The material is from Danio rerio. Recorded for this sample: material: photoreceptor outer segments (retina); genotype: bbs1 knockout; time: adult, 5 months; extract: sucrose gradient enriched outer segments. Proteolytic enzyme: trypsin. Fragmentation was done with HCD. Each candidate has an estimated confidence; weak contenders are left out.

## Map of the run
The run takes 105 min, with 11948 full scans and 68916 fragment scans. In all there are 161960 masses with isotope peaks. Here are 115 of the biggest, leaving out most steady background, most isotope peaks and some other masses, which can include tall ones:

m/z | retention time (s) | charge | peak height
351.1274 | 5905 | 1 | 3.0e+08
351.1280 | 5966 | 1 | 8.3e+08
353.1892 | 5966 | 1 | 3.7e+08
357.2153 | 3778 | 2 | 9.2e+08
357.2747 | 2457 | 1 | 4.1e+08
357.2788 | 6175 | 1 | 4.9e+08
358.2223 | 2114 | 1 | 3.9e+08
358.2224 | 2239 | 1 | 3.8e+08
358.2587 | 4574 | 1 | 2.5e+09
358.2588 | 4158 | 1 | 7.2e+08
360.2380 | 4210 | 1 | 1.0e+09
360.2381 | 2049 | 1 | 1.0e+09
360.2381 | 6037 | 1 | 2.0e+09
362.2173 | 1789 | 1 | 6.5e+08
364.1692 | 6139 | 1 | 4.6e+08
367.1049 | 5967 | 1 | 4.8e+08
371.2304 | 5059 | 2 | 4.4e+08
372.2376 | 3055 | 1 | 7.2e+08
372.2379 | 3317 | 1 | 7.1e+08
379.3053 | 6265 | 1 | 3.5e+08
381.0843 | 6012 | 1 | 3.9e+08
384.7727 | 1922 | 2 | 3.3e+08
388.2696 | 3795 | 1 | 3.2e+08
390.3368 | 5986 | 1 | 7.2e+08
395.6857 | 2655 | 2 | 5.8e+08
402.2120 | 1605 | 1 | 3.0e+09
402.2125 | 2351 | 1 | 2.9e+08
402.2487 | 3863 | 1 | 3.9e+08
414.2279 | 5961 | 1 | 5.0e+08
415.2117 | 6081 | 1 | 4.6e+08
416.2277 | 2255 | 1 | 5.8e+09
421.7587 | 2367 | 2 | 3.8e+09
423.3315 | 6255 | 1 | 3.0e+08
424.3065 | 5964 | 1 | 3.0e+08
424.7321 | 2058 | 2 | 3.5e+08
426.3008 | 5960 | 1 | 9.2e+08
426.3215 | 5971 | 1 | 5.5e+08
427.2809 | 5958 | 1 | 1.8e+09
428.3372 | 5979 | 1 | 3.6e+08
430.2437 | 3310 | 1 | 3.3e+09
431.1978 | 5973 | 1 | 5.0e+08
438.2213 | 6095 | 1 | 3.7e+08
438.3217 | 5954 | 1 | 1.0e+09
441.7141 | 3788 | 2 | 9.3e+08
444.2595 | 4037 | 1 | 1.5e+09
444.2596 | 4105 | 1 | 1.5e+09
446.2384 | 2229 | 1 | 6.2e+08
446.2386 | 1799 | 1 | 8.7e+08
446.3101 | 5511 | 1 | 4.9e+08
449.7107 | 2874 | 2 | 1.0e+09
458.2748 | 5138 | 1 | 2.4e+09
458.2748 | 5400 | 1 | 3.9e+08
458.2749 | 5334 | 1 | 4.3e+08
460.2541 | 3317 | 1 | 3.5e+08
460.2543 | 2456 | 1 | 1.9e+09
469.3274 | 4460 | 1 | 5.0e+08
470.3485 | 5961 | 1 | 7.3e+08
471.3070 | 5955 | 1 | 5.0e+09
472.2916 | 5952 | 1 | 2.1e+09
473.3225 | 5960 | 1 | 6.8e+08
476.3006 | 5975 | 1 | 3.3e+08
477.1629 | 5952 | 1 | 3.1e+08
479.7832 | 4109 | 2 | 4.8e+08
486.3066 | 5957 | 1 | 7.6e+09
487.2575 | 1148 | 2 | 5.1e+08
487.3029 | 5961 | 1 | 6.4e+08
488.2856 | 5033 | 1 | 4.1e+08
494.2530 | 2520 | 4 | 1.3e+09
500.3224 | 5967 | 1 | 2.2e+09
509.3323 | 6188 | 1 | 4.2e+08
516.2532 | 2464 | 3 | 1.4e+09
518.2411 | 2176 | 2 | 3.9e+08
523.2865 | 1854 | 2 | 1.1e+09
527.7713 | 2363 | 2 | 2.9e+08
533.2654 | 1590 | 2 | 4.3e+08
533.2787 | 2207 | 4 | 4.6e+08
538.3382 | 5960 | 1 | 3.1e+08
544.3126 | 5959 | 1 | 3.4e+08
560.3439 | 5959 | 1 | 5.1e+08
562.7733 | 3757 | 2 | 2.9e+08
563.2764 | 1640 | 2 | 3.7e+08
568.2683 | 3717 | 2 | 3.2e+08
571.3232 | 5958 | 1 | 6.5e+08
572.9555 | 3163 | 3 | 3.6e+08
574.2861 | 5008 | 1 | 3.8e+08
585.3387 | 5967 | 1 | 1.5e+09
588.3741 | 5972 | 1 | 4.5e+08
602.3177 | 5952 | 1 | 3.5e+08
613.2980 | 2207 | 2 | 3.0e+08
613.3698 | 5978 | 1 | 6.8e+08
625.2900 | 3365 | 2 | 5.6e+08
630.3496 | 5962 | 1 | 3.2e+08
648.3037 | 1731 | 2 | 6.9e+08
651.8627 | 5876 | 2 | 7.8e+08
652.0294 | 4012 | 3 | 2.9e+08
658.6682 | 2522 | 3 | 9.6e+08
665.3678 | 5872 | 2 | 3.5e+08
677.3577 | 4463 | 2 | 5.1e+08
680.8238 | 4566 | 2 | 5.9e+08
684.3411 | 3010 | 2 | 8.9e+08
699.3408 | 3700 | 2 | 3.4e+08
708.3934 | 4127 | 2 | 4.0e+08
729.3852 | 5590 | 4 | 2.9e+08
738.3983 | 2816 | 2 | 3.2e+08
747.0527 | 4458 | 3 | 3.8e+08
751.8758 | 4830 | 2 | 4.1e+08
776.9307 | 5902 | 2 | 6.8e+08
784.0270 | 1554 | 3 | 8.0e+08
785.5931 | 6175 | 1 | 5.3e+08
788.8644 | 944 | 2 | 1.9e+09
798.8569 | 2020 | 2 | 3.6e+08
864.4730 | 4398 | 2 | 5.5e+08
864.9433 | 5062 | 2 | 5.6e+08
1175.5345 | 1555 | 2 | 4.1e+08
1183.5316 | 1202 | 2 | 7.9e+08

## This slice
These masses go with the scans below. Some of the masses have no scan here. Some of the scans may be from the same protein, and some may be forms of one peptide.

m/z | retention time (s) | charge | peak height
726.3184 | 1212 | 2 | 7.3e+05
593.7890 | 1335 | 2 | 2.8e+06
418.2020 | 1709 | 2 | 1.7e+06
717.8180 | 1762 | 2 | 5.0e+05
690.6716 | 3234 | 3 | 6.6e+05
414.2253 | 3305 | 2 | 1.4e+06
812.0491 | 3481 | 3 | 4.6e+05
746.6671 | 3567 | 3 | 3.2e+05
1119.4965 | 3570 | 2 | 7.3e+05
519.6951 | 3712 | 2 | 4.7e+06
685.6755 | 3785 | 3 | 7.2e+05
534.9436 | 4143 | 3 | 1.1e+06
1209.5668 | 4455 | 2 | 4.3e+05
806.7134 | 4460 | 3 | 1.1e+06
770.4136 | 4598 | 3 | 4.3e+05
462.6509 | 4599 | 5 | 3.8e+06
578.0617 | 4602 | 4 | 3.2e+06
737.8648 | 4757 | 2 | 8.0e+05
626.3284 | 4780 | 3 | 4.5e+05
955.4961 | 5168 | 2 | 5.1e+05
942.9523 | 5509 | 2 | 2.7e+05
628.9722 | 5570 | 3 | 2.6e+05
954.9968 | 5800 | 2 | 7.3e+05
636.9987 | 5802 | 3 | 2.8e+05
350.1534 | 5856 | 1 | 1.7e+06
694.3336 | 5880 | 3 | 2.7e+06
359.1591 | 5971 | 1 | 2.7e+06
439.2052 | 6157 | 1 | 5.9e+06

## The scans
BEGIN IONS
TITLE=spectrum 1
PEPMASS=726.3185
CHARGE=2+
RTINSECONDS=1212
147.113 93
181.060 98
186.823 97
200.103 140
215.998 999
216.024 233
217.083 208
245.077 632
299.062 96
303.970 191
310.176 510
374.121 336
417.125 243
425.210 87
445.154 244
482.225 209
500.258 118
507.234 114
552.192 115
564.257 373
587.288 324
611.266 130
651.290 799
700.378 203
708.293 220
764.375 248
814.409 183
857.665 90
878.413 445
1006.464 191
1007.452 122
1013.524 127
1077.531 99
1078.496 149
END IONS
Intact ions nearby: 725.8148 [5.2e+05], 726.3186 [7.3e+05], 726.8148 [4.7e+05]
Candidate: DEEAQNLSGGM[+15.9949]QR at M+1, probability 0.99
From: P-type phospholipid transporter (abca4b, F1R045)
Fragment ions:
507.234 y4
564.257 y5 +G
651.290 y6 +S
764.375 y7 +L
878.413 y8 +N
1006.464 y9 +Q
1077.531 y10 +A
245.077 b2 +DE
374.121 b3 +E
445.154 b4 +A
500.258 y5-CH4SO
587.288 y6-CH4SO
700.378 y7-CH4SO
217.083 a2
200.103 internal-AQ

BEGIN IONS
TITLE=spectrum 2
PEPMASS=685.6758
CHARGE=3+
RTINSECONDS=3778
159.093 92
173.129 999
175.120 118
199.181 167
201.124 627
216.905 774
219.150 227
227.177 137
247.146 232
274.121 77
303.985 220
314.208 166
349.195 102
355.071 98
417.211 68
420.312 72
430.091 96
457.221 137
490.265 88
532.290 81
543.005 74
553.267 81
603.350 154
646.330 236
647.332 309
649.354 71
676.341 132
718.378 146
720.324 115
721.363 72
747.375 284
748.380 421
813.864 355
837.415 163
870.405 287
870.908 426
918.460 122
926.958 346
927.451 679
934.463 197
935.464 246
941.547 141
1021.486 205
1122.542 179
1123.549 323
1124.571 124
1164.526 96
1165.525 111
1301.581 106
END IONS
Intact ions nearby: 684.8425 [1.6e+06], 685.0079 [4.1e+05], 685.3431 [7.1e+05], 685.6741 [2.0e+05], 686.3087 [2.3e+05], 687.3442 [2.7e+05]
Candidate: TVILSTHHMDEADLLSDR at M+2, probability 0.99
From: P-type phospholipid transporter (abca4b, F1R045)
Fragment ions:
175.120 y1 +R
490.265 y4 +LSD
603.350 y5 +L
718.378 y6 +D
918.460 y8 +EA
1164.526 y10 +MD
1301.581 y11 +H
813.864 y14 2+ +STH
870.405 y15 2+ +L
926.958 y16 2+ +I
201.124 b2 +TV
314.208 b3 +I
173.129 a2
870.908 y15 2+ 13C
927.451 y16 2+ 13C
1165.525 y10 13C

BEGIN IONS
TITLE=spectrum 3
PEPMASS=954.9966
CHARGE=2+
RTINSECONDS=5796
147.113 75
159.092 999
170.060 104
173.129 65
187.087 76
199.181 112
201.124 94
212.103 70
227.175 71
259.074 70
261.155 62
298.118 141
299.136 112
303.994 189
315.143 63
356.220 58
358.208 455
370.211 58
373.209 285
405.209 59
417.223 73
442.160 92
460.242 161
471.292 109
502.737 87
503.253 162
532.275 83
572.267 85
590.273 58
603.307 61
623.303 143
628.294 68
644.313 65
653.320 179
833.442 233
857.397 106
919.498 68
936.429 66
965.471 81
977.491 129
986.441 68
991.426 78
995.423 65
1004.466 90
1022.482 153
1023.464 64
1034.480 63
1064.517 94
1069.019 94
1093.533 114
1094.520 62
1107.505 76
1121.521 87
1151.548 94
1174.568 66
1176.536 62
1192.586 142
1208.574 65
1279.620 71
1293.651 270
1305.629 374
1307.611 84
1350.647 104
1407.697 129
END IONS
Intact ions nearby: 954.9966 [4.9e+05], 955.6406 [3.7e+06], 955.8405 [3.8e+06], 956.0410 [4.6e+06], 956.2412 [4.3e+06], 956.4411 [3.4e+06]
Candidate: LIEM[+15.9949]IGQEMTYLLPNK, probability 0.99
From: P-type phospholipid transporter (abca4b, F1R045)
Fragment ions:
147.113 y1 +K
261.155 y2 +N
358.208 y3 +P
471.292 y4 +L
1293.651 y11
227.175 b2 +LI
356.220 b3 +E
503.253 b4 +M[+15.9949]
1307.611 b11-H2O
199.181 a2

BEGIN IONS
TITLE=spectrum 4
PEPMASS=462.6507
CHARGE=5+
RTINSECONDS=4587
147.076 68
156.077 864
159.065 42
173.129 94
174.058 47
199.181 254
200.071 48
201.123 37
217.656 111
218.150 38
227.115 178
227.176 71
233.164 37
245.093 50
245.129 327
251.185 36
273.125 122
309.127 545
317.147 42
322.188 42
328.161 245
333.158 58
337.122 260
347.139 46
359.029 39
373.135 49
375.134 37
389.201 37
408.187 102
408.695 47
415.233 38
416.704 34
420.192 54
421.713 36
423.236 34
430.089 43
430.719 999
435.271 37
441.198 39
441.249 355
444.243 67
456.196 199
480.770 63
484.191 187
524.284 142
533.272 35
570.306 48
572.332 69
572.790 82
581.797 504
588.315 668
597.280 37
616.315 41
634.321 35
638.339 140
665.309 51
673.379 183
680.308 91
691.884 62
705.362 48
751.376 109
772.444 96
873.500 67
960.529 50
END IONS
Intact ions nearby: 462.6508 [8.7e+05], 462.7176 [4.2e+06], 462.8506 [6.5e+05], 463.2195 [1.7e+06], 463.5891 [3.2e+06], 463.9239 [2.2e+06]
Candidate: VLDGNVESITTLIHHHVPEAK, probability 0.60
From: P-type phospholipid transporter (abca4b, F1R045), if the peptide is right
Fragment ions:
218.150 y2 +AK
444.243 y4 +PE
691.884 y12 2+
201.123 y2-NH3

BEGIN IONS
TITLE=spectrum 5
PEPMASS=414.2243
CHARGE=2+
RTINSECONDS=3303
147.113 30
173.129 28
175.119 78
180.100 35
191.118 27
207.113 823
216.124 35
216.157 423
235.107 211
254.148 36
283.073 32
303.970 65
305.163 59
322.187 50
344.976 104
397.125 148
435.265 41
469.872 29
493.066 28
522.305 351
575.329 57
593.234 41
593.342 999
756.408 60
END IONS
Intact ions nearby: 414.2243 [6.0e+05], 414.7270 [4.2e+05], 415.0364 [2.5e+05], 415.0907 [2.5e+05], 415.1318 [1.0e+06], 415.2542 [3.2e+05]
Candidate: AYASLFR, probability 0.99
From: P-type phospholipid transporter (abca4b, F1R045)
Fragment ions:
175.119 y1 +R
322.187 y2 +F
522.305 y4 +SL
593.342 y5 +A
756.408 y6 +Y
235.107 b2 +AY
305.163 y2-NH3
575.329 y5-H2O
207.113 a2

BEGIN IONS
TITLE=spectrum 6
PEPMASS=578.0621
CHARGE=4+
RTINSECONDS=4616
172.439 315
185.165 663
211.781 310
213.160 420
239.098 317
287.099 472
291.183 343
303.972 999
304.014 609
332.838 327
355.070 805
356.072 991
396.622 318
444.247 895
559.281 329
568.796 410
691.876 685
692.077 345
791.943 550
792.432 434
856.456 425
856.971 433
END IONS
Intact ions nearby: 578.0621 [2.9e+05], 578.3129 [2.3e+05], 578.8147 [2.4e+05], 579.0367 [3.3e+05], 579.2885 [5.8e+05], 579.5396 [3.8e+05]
Candidate: VLDGNVESITTLIHHHVPEAK, probability 0.90
From: P-type phospholipid transporter (abca4b, F1R045)
Fragment ions:
444.247 y4
691.876 y12 2+
791.943 y14 2+ +SI
856.456 y15 2+ +E
213.160 b2 +VL
185.165 a2
287.099 internal-DGN

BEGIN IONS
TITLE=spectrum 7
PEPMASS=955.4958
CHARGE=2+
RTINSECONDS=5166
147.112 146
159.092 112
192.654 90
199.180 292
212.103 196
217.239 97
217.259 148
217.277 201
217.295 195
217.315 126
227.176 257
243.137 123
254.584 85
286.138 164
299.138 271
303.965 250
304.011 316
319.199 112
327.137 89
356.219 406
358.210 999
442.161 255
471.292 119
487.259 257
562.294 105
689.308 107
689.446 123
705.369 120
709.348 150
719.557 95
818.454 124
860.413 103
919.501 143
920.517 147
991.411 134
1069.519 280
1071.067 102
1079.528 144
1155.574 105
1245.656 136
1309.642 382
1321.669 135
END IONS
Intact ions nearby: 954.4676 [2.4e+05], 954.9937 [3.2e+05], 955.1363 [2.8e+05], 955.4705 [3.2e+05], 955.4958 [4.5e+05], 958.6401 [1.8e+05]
Candidate: LIEMIGQEM[+15.9949]TYLLPNK at M+1, probability 0.90
From: P-type phospholipid transporter (abca4b, F1R045)
Fragment ions:
147.112 y1 +K
358.210 y3 +PN
471.292 y4 +L
1309.642 y11
227.176 b2 +LI
356.219 b3 +E
487.259 b4 +M
199.180 a2

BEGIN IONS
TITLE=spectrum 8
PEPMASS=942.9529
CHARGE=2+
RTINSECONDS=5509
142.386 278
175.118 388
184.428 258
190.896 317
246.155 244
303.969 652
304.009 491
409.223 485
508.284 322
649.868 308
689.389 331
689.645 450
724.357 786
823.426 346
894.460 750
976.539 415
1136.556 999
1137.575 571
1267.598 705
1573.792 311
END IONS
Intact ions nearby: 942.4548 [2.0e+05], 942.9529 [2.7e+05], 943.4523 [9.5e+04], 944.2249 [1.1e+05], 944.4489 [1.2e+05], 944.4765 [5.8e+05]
Candidate: GLIDM[+15.9949]AMNQAVTDVYAR at M+1, probability 0.95
From: P-type phospholipid transporter (abca4b, F1R045)
Fragment ions:
175.118 y1 +R
246.155 y2 +A
508.284 y4 +VY
724.357 y6 +TD
823.426 y7 +V
894.460 y8 +A
1136.556 y10 +NQ
1267.598 y11 +M

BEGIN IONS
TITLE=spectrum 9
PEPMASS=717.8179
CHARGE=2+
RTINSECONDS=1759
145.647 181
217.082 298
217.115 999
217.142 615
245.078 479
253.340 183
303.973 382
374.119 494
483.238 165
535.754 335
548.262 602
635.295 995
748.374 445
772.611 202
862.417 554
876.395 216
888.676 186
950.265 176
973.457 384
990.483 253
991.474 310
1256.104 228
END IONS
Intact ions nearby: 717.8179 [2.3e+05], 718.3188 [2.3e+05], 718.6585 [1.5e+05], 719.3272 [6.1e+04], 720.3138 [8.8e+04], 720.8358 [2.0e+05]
Candidate: DEEAQNLSGGMQR, probability 0.99
From: P-type phospholipid transporter (abca4b, F1R045)
Fragment ions:
548.262 y5
635.295 y6 +S
748.374 y7 +L
862.417 y8 +N
990.483 y9 +Q
245.078 b2 +DE
374.119 b3 +E
973.457 y9-NH3
217.082 a2

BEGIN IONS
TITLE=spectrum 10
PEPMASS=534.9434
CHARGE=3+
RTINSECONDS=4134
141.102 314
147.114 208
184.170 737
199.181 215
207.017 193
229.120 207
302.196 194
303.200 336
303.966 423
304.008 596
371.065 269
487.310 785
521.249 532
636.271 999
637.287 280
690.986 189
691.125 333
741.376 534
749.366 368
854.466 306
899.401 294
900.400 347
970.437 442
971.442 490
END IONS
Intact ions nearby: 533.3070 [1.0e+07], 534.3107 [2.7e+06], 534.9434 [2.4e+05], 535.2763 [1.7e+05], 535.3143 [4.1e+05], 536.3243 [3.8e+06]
Candidate: KEPTGDILLDMTNR, probability 0.90
From: P-type phospholipid transporter (abca4b, F1R045)
Fragment ions:
521.249 y4
636.271 y5 +D
749.366 y6 +L
741.376 b7
854.466 b8 +L

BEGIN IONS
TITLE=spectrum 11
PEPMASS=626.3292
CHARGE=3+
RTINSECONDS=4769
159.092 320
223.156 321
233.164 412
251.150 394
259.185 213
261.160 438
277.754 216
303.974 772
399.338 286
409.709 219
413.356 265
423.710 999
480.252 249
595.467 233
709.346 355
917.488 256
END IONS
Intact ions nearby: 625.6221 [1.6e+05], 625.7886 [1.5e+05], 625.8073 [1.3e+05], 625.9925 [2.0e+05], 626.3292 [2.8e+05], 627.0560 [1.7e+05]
Candidate: HLTVEEHILFYSLM[+15.9949]K at M+1, probability 0.80
From: P-type phospholipid transporter (abca4b, F1R045), if the peptide is right
Fragment ions:
917.488 y7
251.150 b2 +HL
709.346 b6
423.710 b7 2+ +H
480.252 b8 2+ +I
223.156 a2
233.164 internal-LF-CO
261.160 internal-LF

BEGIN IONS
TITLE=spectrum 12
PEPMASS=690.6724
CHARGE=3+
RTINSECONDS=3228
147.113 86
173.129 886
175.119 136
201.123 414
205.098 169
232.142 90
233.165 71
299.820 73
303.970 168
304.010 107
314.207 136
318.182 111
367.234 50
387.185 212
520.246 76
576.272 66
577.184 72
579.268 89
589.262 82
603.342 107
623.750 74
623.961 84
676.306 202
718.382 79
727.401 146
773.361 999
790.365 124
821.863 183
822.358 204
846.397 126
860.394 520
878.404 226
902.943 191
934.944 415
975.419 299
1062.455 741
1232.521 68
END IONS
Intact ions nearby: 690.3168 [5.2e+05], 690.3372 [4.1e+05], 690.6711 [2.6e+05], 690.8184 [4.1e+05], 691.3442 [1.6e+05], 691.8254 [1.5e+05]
Candidate: TVILSTHHM[+15.9949]DEADLLSDR at M+1, probability 0.90
From: P-type phospholipid transporter (abca4b, F1R045)
Fragment ions:
175.119 y1 +R
603.342 y5
718.382 y6 +D
821.863 y14 2+
878.404 y15 2+ +L
934.944 y16 2+ +I
201.123 b2 +TV
314.207 b3 +I
576.272 b10 2+
676.306 b12 2+ +EA
790.365 b14 2+ +DL
846.397 y15-CH4SO 2+
902.943 y16-CH4SO 2+
173.129 a2
822.358 y14 2+ 13C

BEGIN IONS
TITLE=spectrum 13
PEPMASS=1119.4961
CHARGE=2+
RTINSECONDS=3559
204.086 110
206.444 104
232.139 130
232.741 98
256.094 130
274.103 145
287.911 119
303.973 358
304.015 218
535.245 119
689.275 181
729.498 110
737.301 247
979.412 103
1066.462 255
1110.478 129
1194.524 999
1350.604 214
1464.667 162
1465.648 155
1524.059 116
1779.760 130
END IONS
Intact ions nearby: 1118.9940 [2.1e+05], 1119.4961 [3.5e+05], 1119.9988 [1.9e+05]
Candidate: DTGLAEDANGVGASLESDSSEGR at M+1, probability 0.90
From: P-type phospholipid transporter (abca4b, F1R045)
Fragment ions:
232.139 y2 +GR
535.245 y5 +SSE
737.301 y7 +SD
1066.462 y10 +SLE
1194.524 y12 +GA
1350.604 y14 +GV
1464.667 y15 +N
1779.760 y18 +EDA
274.103 b3 +DTG
256.094 b3-H2O
1110.478 precursor-NH3 2+

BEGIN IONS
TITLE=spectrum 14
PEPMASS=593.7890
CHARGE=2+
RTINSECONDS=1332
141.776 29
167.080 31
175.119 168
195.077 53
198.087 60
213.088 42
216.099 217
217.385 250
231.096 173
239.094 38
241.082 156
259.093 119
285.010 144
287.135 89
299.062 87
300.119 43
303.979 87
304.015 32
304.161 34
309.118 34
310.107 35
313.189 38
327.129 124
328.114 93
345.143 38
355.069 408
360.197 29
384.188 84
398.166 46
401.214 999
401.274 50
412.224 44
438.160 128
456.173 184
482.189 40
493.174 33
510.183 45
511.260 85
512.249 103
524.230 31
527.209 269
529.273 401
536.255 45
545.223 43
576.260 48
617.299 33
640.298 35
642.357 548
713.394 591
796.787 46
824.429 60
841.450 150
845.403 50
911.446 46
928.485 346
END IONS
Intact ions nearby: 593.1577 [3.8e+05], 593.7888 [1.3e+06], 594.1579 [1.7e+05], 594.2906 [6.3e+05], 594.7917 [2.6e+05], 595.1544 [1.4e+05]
Candidate: EESQALQPER, probability 0.99
From: P-type phospholipid transporter (abca4b, F1R045)
Fragment ions:
175.119 y1 +R
304.161 y2 +E
401.214 y3 +P
529.273 y4 +Q
642.357 y5 +L
713.394 y6 +A
841.450 y7 +Q
928.485 y8 +S
259.093 b2 +EE
545.223 b5 +SQA
287.135 y2-NH3
384.188 y3-NH3
511.260 y4-H2O
512.249 y4-NH3
824.429 y7-NH3
412.224 y7-H2O 2+
241.082 b2-H2O
328.114 b3-H2O
456.173 b4-H2O
527.209 b5-H2O
640.298 b6-H2O
231.096 a2
198.087 internal-SQ-H2O
216.099 internal-SQ
313.189 internal-QAL
327.129 internal-ESQ-H2O
345.143 internal-ESQ

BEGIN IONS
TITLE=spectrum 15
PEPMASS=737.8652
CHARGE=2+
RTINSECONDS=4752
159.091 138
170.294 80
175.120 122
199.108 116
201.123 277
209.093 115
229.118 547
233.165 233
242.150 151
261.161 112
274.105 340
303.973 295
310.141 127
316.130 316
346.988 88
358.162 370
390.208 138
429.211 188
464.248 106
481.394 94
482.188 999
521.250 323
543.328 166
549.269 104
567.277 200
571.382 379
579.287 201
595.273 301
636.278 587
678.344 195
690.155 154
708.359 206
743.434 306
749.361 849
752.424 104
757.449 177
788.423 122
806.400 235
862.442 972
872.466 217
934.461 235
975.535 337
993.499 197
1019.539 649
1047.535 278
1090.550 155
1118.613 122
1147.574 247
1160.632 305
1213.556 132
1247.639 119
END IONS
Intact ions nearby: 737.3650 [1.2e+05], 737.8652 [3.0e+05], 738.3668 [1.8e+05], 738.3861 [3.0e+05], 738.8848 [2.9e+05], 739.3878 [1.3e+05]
Compared with scan 10, the neutral mass is about 128.09 Da lighter. The peaks in common include scan 10's y4, y5 and y6.
Candidate: EPTGDILLDMTNR, probability 0.99
From: P-type phospholipid transporter (abca4b, F1R045)
Fragment ions:
175.120 y1 +R
390.208 y3 +TN
521.250 y4 +M
636.278 y5 +D
749.361 y6 +L
862.442 y7 +L
975.535 y8 +I
1090.550 y9 +D
1147.574 y10 +G
209.093 b2-H2O
310.141 b3-H2O
482.188 b5-H2O
595.273 b6-H2O
708.359 b7-H2O
199.108 a2
201.123 internal-DI-CO
229.118 internal-DI
274.105 internal-TGD
Probably co-isolated: WELLQQVDTSTR, charge 2, m/z 738.38; its peaks: b2 316.130, b3 429.211, y4 464.248, y6 678.344, y7 806.400, y8 934.461, y10 1160.632

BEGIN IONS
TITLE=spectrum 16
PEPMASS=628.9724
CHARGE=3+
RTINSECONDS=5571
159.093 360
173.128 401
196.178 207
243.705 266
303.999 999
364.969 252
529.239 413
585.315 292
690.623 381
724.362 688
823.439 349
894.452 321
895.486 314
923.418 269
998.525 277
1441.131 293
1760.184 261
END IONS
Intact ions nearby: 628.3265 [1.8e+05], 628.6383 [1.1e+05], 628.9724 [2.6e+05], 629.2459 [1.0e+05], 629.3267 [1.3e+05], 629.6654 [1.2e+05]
Candidate: GLIDM[+15.9949]AMNQAVTDVYAR at M+1, probability 0.30; or GLIDMAM[+15.9949]NQAVTDVYAR at M+1, probability 0.30
From: P-type phospholipid transporter (abca4b, F1R045), if the peptide is right
Fragment ions, assuming the first:
724.362 y6
823.439 y7 +V
894.452 y8 +A

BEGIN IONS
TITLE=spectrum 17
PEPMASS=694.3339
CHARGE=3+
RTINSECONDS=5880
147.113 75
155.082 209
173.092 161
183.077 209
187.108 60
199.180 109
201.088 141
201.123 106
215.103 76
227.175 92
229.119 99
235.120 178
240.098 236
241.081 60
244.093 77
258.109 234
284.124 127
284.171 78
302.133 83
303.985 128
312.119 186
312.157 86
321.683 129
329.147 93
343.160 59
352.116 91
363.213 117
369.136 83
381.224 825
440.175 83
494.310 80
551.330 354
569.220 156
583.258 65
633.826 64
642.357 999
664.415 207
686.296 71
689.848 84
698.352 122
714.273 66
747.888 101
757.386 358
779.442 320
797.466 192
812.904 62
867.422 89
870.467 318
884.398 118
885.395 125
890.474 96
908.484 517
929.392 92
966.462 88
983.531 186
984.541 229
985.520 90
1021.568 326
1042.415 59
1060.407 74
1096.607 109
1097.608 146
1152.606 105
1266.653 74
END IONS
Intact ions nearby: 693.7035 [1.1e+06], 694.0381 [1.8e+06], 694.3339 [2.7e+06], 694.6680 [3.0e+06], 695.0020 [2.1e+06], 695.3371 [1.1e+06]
Candidate: EAEQEVENMLEDLGLPHK, probability 0.99
From: P-type phospholipid transporter (abca4b, F1R045)
Fragment ions:
147.113 y1 +K
284.171 y2 +H
381.224 y3 +P
494.310 y4 +L
551.330 y5 +G
664.415 y6 +L
779.442 y7 +D
908.484 y8 +E
1021.568 y9 +L
1152.606 y10 +M
1266.653 y11 +N
633.826 y11 2+
698.352 y12 2+ +E
747.888 y13 2+ +V
201.088 b2 +EA
686.296 b6
929.392 b8 +EN
363.213 y3-H2O
890.474 y8-H2O
867.422 y15-H2O 2+
183.077 b2-H2O
312.119 b3-H2O
440.175 b4-H2O
569.220 b5-H2O
1042.415 b9-H2O
173.092 a2
302.133 a3
201.123 internal-EV-CO
229.119 internal-EV
235.120 internal-PH
240.098 internal-EQ-H2O
244.093 internal-EN
258.109 internal-EQ
329.147 internal-AEQ
343.160 internal-VEN

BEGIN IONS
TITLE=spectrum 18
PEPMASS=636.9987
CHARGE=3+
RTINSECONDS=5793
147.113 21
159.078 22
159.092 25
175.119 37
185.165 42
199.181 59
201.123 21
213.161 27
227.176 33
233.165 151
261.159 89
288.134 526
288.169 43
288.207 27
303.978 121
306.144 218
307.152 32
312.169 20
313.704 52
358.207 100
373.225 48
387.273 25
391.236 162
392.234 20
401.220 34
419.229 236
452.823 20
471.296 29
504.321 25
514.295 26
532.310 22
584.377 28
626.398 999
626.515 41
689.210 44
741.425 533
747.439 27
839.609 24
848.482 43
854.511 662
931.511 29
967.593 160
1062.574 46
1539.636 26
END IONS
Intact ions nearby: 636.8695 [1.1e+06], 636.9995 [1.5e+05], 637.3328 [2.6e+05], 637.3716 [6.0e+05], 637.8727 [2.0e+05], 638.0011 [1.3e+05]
Candidate: LIEM[+15.9949]IGQEMTYLLPNK, probability 0.45; or LIEMIGQEM[+15.9949]TYLLPNK, probability 0.40
From: P-type phospholipid transporter (abca4b, F1R045)
Fragment ions, assuming the first:
147.113 y1 +K
261.159 y2 +N
358.207 y3 +P
471.296 y4 +L
584.377 y5 +L
747.439 y6 +Y
848.482 y7 +T
227.176 b2 +LI
199.181 a2
Probably co-isolated: AFSLLEPLGGIR, charge 2, m/z 636.87; its peaks: y1 175.119, b3 306.144, b4 419.229, b5 532.310, y7 741.425, y8 854.511, y9 967.593

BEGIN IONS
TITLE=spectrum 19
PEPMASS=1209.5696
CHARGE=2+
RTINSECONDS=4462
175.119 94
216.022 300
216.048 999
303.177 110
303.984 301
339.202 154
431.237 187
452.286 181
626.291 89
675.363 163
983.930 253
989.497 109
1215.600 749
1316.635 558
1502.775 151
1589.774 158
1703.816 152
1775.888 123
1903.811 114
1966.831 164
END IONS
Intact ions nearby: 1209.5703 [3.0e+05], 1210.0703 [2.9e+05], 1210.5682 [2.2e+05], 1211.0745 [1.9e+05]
Candidate: VTADGEAANSSVTPEQWMLQQR, probability 0.90
From: P-type phospholipid transporter (abca4b, F1R045)
Fragment ions:
175.119 y1 +R
303.177 y2 +Q
431.237 y3 +Q
675.363 y5 +ML
989.497 y7 +QW
1215.600 y9 +PE
1316.635 y10 +T
1589.774 y13 +SSV
1703.816 y14 +N

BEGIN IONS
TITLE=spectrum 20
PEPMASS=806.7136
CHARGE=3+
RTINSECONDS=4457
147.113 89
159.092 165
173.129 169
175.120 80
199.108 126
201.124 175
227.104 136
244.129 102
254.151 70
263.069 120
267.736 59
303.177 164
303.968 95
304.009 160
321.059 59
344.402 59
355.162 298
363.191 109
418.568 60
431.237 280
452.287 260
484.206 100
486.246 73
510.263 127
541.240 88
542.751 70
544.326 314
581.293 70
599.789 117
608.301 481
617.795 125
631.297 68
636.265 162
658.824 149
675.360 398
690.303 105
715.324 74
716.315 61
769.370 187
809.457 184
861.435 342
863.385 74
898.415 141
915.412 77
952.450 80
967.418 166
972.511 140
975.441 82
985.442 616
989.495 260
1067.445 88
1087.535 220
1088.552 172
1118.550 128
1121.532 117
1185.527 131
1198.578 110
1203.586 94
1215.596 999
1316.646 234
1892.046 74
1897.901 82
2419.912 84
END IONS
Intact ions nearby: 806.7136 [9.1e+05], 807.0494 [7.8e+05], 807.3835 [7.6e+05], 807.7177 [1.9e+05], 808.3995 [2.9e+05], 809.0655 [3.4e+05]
The same neutral mass as scan 19, at another charge and at about the same time. Recurring here: scan 19's y1, y2, y3, y5, y7, y9 and y10.
Candidate: VTADGEAANSSVTPEQWMLQQR, probability 0.99
From: P-type phospholipid transporter (abca4b, F1R045)
Fragment ions:
175.120 y1 +R
303.177 y2 +Q
431.237 y3 +Q
544.326 y4 +L
675.360 y5 +M
861.435 y6 +W
989.495 y7 +Q
1118.550 y8 +E
1215.596 y9 +P
608.301 y9 2+
1316.646 y10 +T
658.824 y10 2+
201.124 b2 +VT
715.324 b8
1198.578 y9-NH3
599.789 y9-NH3 2+
254.151 b3-H2O
1185.527 b13-H2O
173.129 a2
199.108 internal-TP
227.104 internal-PE
355.162 internal-PEQ
541.240 internal-PEQW
159.092 imm(W)

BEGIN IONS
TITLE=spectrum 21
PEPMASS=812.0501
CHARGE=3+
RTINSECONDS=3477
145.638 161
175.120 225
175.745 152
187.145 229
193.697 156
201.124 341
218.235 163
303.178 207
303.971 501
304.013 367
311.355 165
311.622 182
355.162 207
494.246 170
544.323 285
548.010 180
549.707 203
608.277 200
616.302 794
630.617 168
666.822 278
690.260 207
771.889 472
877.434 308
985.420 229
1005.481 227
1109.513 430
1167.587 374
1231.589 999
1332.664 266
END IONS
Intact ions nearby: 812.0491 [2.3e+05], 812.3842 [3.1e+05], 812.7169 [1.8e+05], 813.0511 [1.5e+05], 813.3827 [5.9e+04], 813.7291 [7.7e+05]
Relative to scan 19, this peptide measures about 16.00 Da heavier. Recurring here: that scan's y1 and y2. Moved by the same mass: that scan's y7 to 1005.481, y9 to 1231.589.
Candidate: VTADGEAANSSVTPEQWM[+15.9949]LQQR, probability 0.90
From: P-type phospholipid transporter (abca4b, F1R045)
Fragment ions:
175.120 y1 +R
303.178 y2 +Q
544.323 y4 +LQ
877.434 y6 +WM[+15.9949]
1005.481 y7 +Q
1231.589 y9 +PE
616.302 y9 2+
666.822 y10 2+ +T
201.124 b2 +VT
1167.587 y9-CH4SO
985.420 b11-H2O
355.162 internal-PEQ

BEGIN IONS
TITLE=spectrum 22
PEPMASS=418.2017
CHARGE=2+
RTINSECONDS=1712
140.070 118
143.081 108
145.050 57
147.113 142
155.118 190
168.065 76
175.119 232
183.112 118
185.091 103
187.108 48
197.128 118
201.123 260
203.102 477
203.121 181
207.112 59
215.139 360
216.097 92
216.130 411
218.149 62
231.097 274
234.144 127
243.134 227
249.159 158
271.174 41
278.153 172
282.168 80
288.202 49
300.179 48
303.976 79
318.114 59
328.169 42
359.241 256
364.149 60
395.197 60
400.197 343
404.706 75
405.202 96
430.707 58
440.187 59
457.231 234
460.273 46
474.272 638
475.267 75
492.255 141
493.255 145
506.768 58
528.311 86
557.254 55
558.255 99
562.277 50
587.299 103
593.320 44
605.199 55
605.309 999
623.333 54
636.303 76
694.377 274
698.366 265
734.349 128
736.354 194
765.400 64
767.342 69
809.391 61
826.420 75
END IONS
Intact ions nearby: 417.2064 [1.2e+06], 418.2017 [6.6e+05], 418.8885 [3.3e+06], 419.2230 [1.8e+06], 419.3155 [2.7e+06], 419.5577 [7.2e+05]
Candidate: TEMDAIR, probability 0.99
From: P-type phospholipid transporter (abca4b, F1R045)
Fragment ions:
175.119 y1 +R
288.202 y2 +I
359.241 y3 +A
474.272 y4 +D
605.309 y5 +M
734.349 y6 +E
231.097 b2 +TE
271.174 y2-NH3
587.299 y5-H2O
203.102 a2
318.114 internal-MDA

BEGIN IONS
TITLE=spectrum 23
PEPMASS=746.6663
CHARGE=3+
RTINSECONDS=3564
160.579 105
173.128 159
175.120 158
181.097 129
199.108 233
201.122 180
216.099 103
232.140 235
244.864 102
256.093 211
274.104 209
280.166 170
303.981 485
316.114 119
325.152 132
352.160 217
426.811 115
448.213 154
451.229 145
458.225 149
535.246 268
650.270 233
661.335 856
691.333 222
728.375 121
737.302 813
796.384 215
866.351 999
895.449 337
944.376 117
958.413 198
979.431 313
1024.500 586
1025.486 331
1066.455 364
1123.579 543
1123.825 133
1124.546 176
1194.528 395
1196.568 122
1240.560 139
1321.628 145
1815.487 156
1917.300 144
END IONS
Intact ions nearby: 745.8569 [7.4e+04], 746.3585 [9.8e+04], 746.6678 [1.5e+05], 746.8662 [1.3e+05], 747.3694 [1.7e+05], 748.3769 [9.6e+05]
Candidate: DTGLAEDANGVGASLESDSSEGR at M+1, probability 0.98
From: P-type phospholipid transporter (abca4b, F1R045)
Fragment ions:
175.120 y1 +R
232.140 y2 +G
181.097 y3 2+ +E
448.213 y4 +S
535.246 y5 +S
650.270 y6 +D
737.302 y7 +S
866.351 y8 +E
979.431 y9 +L
1066.455 y10 +S
1194.528 y12 +GA
274.104 b3 +DTG
458.225 b5 +LA
216.099 y4-NH3 2+
256.093 b3-H2O
1240.560 b14-H2O
173.128 internal-SL-CO
201.122 internal-SL
316.114 internal-AED

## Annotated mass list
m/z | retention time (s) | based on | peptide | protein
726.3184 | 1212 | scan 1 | DEEAQNLSGGM[+15.9949]QR at M+1 | abca4b
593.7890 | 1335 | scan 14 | EESQALQPER | abca4b
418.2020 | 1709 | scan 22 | TEMDAIR | abca4b
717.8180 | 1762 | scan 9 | DEEAQNLSGGMQR | abca4b
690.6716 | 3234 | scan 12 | TVILSTHHM[+15.9949]DEADLLSDR at M+1 | abca4b
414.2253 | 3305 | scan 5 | AYASLFR | abca4b
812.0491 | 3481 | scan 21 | VTADGEAANSSVTPEQWM[+15.9949]LQQR | abca4b
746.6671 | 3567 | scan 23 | DTGLAEDANGVGASLESDSSEGR at M+1 | abca4b
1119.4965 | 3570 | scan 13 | DTGLAEDANGVGASLESDSSEGR at M+1 | abca4b
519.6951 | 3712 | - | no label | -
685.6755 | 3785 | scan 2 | TVILSTHHMDEADLLSDR at M+2 | abca4b
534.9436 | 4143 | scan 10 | KEPTGDILLDMTNR | abca4b
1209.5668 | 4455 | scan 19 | VTADGEAANSSVTPEQWMLQQR | abca4b
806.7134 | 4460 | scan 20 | VTADGEAANSSVTPEQWMLQQR | abca4b
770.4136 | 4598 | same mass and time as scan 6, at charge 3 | VLDGNVESITTLIHHHVPEAK | abca4b
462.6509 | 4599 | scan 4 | VLDGNVESITTLIHHHVPEAK (uncertain) | abca4b, if the peptide is right
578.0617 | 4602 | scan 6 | VLDGNVESITTLIHHHVPEAK | abca4b
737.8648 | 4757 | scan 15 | EPTGDILLDMTNR | abca4b
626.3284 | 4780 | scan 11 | HLTVEEHILFYSLM[+15.9949]K at M+1 (uncertain) | abca4b, if the peptide is right
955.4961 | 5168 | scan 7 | LIEMIGQEM[+15.9949]TYLLPNK at M+1 | abca4b
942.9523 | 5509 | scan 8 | GLIDM[+15.9949]AMNQAVTDVYAR at M+1 | abca4b
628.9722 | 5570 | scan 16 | GLIDM[+15.9949]AMNQAVTDVYAR at M+1 (only a guess) | abca4b, if the peptide is right
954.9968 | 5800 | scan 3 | LIEM[+15.9949]IGQEMTYLLPNK | abca4b
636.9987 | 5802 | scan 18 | LIEM[+15.9949]IGQEMTYLLPNK (site uncertain) | abca4b
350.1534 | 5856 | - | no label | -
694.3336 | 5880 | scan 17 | EAEQEVENMLEDLGLPHK | abca4b
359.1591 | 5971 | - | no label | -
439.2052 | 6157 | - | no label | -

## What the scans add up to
- Scans 1, 2, 3, 5, 6, 7, 8, 9, 10, 12, 13, 14, 15, 17, 18, 19, 20, 21, 22 and 23: 13 peptides of P-type phospholipid transporter (abca4b, F1R045). These scans cover residues 1047-1053, 1088-1105, 1107-1119, 1163-1180, 1242-1288, 1294-1300, 1328-1349, 1358-1380, 1557-1570 and 1886-1902 of its 2327 residues. Scans 4, 11 and 16 may belong here too.